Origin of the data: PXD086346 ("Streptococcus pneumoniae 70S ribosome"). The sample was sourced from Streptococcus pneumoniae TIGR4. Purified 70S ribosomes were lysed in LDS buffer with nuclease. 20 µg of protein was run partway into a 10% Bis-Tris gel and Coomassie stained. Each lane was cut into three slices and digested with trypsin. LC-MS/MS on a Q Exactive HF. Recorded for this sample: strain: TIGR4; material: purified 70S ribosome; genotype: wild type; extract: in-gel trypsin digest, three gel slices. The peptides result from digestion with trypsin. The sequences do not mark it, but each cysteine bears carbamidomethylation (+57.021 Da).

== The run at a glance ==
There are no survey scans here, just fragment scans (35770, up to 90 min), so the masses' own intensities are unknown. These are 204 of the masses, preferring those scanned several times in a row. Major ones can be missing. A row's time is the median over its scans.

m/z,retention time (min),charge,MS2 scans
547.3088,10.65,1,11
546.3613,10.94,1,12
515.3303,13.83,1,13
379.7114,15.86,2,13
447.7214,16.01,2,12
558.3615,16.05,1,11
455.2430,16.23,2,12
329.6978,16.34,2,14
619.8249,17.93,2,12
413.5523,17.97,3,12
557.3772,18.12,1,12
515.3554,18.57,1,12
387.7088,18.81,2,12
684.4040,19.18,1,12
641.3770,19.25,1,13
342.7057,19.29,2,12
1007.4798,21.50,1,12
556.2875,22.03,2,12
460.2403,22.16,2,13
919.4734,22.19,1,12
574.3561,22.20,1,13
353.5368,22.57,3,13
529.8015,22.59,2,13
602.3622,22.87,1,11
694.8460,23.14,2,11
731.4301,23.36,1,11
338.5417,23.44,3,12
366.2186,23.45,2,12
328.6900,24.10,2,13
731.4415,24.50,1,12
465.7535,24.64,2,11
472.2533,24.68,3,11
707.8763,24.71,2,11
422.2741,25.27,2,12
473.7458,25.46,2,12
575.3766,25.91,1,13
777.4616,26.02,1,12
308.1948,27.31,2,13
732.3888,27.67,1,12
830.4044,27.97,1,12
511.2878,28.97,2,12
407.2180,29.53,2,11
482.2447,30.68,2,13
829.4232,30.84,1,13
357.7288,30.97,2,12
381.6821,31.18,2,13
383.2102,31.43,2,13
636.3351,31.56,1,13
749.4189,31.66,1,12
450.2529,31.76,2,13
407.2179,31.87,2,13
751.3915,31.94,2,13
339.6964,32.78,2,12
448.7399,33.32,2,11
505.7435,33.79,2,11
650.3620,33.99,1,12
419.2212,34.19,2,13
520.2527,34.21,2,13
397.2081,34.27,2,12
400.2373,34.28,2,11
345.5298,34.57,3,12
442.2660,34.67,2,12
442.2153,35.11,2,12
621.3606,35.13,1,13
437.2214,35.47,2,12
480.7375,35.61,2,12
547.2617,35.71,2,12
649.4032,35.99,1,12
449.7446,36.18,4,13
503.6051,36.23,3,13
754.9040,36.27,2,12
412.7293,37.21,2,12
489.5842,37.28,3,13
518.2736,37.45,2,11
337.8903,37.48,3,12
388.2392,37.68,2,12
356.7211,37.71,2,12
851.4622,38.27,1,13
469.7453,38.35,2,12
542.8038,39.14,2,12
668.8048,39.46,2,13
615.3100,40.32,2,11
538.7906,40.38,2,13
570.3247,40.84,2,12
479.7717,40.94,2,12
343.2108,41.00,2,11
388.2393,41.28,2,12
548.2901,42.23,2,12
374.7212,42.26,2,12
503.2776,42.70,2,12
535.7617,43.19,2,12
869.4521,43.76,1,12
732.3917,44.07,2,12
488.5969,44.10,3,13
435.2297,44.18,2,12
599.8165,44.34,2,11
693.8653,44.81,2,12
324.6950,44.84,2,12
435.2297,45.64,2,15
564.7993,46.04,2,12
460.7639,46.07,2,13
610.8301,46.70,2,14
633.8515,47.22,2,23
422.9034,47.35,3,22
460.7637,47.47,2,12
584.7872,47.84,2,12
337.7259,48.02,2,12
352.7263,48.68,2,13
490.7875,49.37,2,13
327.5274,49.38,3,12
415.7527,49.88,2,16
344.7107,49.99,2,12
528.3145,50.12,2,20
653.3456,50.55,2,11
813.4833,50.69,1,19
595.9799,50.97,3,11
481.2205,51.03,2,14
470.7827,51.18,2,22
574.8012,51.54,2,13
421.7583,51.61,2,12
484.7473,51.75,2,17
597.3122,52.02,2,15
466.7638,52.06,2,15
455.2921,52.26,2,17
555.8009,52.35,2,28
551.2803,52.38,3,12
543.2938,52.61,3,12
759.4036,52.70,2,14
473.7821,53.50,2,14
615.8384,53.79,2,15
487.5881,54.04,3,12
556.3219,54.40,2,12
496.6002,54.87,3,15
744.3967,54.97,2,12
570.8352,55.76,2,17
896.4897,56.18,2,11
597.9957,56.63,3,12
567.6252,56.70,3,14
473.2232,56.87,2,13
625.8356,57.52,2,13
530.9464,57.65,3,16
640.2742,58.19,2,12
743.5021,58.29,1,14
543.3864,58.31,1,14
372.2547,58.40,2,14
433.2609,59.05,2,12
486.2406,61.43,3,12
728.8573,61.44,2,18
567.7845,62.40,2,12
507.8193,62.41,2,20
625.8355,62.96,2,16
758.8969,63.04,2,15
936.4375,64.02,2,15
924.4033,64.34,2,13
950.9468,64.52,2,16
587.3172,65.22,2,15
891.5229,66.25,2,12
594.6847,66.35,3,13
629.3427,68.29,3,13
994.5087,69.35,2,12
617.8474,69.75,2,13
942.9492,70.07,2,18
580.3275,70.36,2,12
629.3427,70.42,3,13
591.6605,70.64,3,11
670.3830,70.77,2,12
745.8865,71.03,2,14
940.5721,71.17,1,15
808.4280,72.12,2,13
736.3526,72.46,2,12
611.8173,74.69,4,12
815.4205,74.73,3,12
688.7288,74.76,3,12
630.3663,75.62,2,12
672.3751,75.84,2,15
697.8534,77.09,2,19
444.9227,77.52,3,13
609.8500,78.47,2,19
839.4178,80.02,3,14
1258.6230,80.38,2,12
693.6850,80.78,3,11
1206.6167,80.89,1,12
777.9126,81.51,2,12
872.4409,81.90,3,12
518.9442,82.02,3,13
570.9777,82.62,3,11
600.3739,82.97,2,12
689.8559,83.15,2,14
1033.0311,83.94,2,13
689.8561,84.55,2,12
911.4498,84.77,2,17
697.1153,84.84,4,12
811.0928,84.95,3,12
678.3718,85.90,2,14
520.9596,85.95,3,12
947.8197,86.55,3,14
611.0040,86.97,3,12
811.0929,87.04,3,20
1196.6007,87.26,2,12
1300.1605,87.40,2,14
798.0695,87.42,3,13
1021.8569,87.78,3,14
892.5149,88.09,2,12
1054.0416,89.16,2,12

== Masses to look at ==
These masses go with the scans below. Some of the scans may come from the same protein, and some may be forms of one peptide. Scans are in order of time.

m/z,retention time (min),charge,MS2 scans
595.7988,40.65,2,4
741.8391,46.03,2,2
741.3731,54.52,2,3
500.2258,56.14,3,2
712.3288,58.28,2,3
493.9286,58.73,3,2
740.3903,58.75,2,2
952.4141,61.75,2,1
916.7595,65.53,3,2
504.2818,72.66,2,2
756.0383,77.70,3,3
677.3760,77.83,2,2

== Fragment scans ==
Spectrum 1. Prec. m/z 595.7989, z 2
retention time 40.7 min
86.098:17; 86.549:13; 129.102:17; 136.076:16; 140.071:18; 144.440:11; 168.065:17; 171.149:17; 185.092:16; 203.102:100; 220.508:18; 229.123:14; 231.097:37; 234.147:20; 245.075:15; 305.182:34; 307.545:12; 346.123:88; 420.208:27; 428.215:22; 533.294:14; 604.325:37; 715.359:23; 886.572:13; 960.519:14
Fragment matches: 234.15 is y2; 305.18 is y3; 420.21 is y4; 533.29 is y5; 604.33 is y6; 231.10 is b2; 346.12 is b3; 129.10 is y1-H2O; 715.36 is y7-NH3; 203.10 is a2; 245.08 is internal ED; 428.22 is internal DLQA; 86.10 is imm L/I
Putative peptide: TEDLQALDASK (prob. 99%)
Protein: Putative endo-beta-N-acetylglucosaminidase (lytB, P59205)

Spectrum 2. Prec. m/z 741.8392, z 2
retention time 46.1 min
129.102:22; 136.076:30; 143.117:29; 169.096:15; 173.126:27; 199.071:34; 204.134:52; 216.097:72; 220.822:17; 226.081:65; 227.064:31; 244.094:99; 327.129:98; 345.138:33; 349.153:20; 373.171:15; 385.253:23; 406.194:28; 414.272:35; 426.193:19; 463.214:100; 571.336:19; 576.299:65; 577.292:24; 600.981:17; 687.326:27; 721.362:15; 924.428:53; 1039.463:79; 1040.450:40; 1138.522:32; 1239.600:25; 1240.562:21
Fragment matches: 204.13 is y2; 406.19 is y4; 463.21 is y5; 576.30 is y6; 924.43 is y9; 1039.46 is y10; 1138.52 is y11; 1239.60 is y12; 244.09 is b2; 345.14 is b3; 129.10 is y1-H2O; 687.33 is y7-NH3; 226.08 is b2-H2O; 227.06 is b2-NH3; 327.13 is b3-H2O; 426.19 is b4-H2O; 216.10 is a2; 349.15 is internal GYQ; 373.17 is internal TVDG; 136.08 is imm Y
Putative peptide: NETVDGYQLGSDGK (prob. 99%)
Protein: Putative endo-beta-N-acetylglucosaminidase (lytB, P59205)

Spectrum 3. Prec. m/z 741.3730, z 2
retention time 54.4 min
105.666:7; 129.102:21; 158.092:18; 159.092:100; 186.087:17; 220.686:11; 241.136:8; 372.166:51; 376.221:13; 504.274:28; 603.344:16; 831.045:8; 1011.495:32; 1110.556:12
Fragment matches: 376.22 is y4; 504.27 is y6; 603.34 is y7; 1011.50 is y11; 186.09 is b2; 372.17 is b3; 129.10 is y1-H2O; 158.09 is a2; 159.09 is imm W
Putative peptide: NAWVGTSYVGATGAK (prob. 90%)
Protein: Putative endo-beta-N-acetylglucosaminidase (lytB, P59205)

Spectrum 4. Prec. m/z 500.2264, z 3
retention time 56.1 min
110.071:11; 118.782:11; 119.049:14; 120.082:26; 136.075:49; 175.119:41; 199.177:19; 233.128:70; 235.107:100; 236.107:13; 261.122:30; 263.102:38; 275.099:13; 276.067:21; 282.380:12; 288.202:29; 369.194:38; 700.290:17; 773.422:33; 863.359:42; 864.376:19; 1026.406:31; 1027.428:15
Fragment matches: 175.12 is y1; 369.19 is y3; 700.29 is y6; 863.36 is y7; 1026.41 is y8; 263.10 is b2; 235.11 is a2; 233.13 is internal PY-CO; 261.12 is internal PY; 110.07 is imm H; 120.08 is imm F; 136.08 is imm Y
Putative peptide: DFIPYYESDGHR (prob. 90%)
Protein: Putative endo-beta-N-acetylglucosaminidase (lytB, P59205)

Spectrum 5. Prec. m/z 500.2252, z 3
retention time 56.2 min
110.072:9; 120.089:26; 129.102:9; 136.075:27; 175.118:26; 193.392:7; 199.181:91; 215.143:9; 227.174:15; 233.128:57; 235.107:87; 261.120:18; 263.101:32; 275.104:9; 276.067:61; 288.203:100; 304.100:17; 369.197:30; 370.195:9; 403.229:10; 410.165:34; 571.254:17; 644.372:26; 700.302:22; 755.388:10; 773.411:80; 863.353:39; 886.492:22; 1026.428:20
Same precursor as scan 4 and at about the same time. Recurring here: scan 4's b2, y1, y3, y6, y7 and y8.
Fragment matches: 175.12 is y1; 369.20 is y3; 571.25 is y5; 700.30 is y6; 863.35 is y7; 1026.43 is y8; 263.10 is b2; 235.11 is a2; 110.07 is imm H; 136.08 is imm Y
Putative peptide: DFIPYYESDGHR (prob. 99%)
Protein: Putative endo-beta-N-acetylglucosaminidase (lytB, P59205)
Probably co-isolated: IIEQLDLR/2 at m/z 500.30, with 227.17 is b2; 288.20 is y2; 403.23 is y3; 644.37 is y5; 773.41 is y6; 886.49 is y7

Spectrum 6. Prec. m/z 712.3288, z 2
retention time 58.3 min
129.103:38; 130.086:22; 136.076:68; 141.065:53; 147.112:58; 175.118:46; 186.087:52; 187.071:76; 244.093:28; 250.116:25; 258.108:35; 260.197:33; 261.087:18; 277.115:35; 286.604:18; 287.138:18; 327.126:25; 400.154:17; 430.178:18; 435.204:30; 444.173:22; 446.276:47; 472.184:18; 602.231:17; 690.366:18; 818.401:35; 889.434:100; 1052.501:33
Fragment matches: 147.11 is y1; 260.20 is y2; 446.28 is y3; 818.40 is y6; 889.43 is y7; 1052.50 is y8; 187.07 is b2; 258.11 is b3; 129.10 is y1-H2O; 130.09 is y1-NH3; 186.09 is internal AN; 244.09 is internal EN; 444.17 is internal AENE; 136.08 is imm Y
Putative peptide: ADANYAENEWLK (prob. 50%); or ADANYAENEWIK (prob. 50%)
I/L variants: identical fragment masses.
Protein: Putative endo-beta-N-acetylglucosaminidase (lytB, P59205)

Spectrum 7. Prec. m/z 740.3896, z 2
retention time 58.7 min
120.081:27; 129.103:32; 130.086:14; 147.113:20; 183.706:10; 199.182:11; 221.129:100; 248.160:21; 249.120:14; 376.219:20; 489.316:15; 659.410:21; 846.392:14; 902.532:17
Fragment matches: 147.11 is y1; 248.16 is y2; 376.22 is y4; 659.41 is y7; 902.53 is y9; 249.12 is b2; 129.10 is y1-H2O; 130.09 is y1-NH3; 221.13 is a2; 120.08 is imm F
Putative peptide: TFDDVDKGILGATK (prob. 90%)
Protein: Putative endo-beta-N-acetylglucosaminidase (lytB, P59205)

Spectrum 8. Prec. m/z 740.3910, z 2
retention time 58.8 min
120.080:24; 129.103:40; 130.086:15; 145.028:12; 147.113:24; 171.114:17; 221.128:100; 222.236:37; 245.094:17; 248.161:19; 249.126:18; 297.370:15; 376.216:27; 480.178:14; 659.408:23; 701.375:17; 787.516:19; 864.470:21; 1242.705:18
Same precursor as scan 7 and at about the same time. Recurring here: scan 7's b2, y1, y2, y4 and y7.
Fragment matches: 147.11 is y1; 248.16 is y2; 376.22 is y4; 659.41 is y7; 787.52 is y8; 249.13 is b2; 129.10 is y1-H2O; 130.09 is y1-NH3; 221.13 is a2; 171.11 is internal GI; 120.08 is imm F
Putative peptide: TFDDVDKGILGATK (prob. 90%)
Protein: Putative endo-beta-N-acetylglucosaminidase (lytB, P59205)

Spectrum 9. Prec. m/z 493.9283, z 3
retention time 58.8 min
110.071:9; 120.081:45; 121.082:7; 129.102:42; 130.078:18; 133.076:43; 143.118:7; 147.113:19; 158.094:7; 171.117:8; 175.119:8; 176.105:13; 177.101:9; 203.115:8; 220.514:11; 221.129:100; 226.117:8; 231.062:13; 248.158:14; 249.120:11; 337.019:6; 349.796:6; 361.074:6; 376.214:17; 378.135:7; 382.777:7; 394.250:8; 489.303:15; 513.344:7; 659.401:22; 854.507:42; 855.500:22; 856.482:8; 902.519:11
Same neutral mass as scan 7, at another charge and at about the same time. The peaks in common include scan 7's b2, y1, y2, y4, y7 and y9.
Fragment matches: 147.11 is y1; 248.16 is y2; 376.21 is y4; 489.30 is y5; 659.40 is y7; 394.25 is y8++; 902.52 is y9; 249.12 is b2; 129.10 is y1-H2O; 221.13 is a2; 120.08 is imm F; 121.08 is imm F 13C
Putative peptide: TFDDVDKGILGATK (prob. 99%)
Protein: Putative endo-beta-N-acetylglucosaminidase (lytB, P59205)

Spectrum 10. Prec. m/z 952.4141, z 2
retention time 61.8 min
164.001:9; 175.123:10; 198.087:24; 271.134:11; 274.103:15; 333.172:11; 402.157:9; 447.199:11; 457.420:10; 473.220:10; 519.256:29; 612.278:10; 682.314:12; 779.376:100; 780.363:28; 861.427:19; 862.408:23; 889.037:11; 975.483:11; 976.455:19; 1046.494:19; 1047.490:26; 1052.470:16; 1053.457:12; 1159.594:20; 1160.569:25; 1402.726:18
Fragment matches: 333.17 is y3; 519.26 is y4; 682.31 is y5; 779.38 is y6; 1052.47 is y9; 198.09 is b3-H2O; 274.10 is internal ASD
Putative peptide: ASGMNVEYASDPYWGEK (prob. 90%)
Protein: Putative endo-beta-N-acetylglucosaminidase (lytB, P59205)

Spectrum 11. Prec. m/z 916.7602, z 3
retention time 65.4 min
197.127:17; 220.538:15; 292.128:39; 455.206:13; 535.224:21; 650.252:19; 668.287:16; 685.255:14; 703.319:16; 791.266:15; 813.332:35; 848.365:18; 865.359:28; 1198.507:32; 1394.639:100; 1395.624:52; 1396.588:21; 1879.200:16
Fragment matches: 535.22 is y5; 650.25 is y6; 813.33 is y7; 1198.51 is y11; 1394.64 is y13; 865.36 is b8; 197.13 is internal VP; 292.13 is internal YQ
Putative peptide: TTNENAAYYQVVPVTANVYDSDGEK (prob. 60%)
Protein: Putative endo-beta-N-acetylglucosaminidase (lytB, P59205), if the peptide is right

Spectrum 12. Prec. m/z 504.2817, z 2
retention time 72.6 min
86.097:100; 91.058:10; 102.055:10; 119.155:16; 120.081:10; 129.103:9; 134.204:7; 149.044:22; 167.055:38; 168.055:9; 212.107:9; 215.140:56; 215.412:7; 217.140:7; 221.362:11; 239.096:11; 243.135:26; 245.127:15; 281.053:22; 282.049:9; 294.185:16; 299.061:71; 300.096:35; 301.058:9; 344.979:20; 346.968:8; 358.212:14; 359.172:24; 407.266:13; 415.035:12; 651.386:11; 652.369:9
Fragment matches: 294.19 is y2; 407.27 is y3; 651.39 is y5; 243.14 is b2; 129.10 is y1-H2O; 215.14 is a2; 358.21 is internal PFL; 359.17 is internal NPF; 86.10 is imm L/I; 102.06 is imm E; 120.08 is imm F
Putative peptide: LENPFLFK (prob. 98%)
Protein: Putative endo-beta-N-acetylglucosaminidase (lytB, P59205)

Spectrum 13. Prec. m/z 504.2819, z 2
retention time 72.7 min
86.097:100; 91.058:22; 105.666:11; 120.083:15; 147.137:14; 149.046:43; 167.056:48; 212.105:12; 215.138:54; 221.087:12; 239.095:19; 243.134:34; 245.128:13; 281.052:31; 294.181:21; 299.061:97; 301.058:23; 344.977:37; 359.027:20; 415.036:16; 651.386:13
Same precursor as scan 12 and at about the same time. Shared peaks include that scan's b2, y2 and y5.
Fragment matches: 294.18 is y2; 651.39 is y5; 243.13 is b2; 215.14 is a2; 86.10 is imm L/I; 120.08 is imm F
Putative peptide: LENPFLFK (prob. 90%)
Protein: Putative endo-beta-N-acetylglucosaminidase (lytB, P59205)

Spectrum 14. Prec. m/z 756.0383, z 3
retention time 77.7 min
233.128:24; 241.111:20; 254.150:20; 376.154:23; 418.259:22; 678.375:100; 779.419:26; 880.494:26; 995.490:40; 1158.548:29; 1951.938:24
Fragment matches: 418.26 is y4; 678.38 is y6; 779.42 is y7; 995.49 is y9; 1158.55 is y10; 376.15 is internal NNF
Putative peptide: DKNNFFGITAYDTTPYLSAK (prob. 90%)
Protein: Putative endo-beta-N-acetylglucosaminidase (lytB, P59205)

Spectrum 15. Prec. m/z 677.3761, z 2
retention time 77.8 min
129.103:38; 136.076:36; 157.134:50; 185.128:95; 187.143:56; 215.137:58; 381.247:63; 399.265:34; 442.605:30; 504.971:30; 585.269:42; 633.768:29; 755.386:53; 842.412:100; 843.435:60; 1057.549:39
Fragment matches: 585.27 is y5; 755.39 is y7; 842.41 is y8; 185.13 is b2; 399.27 is b4; 129.10 is y1-H2O; 381.25 is b4-H2O; 157.13 is a2; 136.08 is imm Y
Putative peptide: LAITISGLSGYMK (prob. 90%)
Protein: Putative endo-beta-N-acetylglucosaminidase (lytB, P59205)

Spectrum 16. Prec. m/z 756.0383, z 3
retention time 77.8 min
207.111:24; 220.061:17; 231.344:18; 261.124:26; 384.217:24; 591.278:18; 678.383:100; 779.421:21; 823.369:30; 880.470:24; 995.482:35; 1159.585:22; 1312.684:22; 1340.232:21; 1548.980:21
Fragment matches: 678.38 is y6; 779.42 is y7; 880.47 is y8; 823.37 is b7; 261.12 is internal PY
Putative peptide: DKNNFFGITAYDTTPYLSAK (prob. 60%)
Protein: Putative endo-beta-N-acetylglucosaminidase (lytB, P59205), if the peptide is right

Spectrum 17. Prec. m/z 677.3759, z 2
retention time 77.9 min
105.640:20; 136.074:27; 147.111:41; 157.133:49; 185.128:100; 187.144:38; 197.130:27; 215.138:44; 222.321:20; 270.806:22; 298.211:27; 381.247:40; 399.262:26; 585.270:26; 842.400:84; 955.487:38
The same precursor as scan 15 and at about the same time. The peaks in common include that scan's b2, b4, y5 and y8.
Fragment matches: 147.11 is y1; 585.27 is y5; 842.40 is y8; 955.49 is y9; 185.13 is b2; 298.21 is b3; 399.26 is b4; 381.25 is b4-H2O; 157.13 is a2; 187.14 is internal IT-CO; 215.14 is internal IT; 136.07 is imm Y
Putative peptide: LAITISGLSGYMK (prob. 99%)
Protein: Putative endo-beta-N-acetylglucosaminidase (lytB, P59205)

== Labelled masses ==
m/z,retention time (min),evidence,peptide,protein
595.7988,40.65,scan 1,TEDLQALDASK,lytB
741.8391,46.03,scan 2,NETVDGYQLGSDGK,lytB
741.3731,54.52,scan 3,NAWVGTSYVGATGAK,lytB
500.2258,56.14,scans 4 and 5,DFIPYYESDGHR,lytB
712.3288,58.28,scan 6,ADANYAENEWLK (I or L uncertain),lytB
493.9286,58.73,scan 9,TFDDVDKGILGATK,lytB
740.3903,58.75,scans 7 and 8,TFDDVDKGILGATK,lytB
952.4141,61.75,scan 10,ASGMNVEYASDPYWGEK,lytB
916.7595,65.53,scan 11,TTNENAAYYQVVPVTANVYDSDGEK (uncertain),"lytB, if the peptide is right"
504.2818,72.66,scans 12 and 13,LENPFLFK,lytB
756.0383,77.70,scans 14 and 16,DKNNFFGITAYDTTPYLSAK,lytB
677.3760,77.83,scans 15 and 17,LAITISGLSGYMK,lytB

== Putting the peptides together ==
- Scans 1, 2, 3, 4, 5, 6, 7, 8, 9, 10, 12, 13, 14, 15 and 17: 10 peptides of Putative endo-beta-N-acetylglucosaminidase (lytB, P59205). These scans cover residues 59-70, 108-122, 362-375, 428-463, 502-509, 575-608 and 626-642 of its 658 residues. Scans 11 and 16 may belong here too.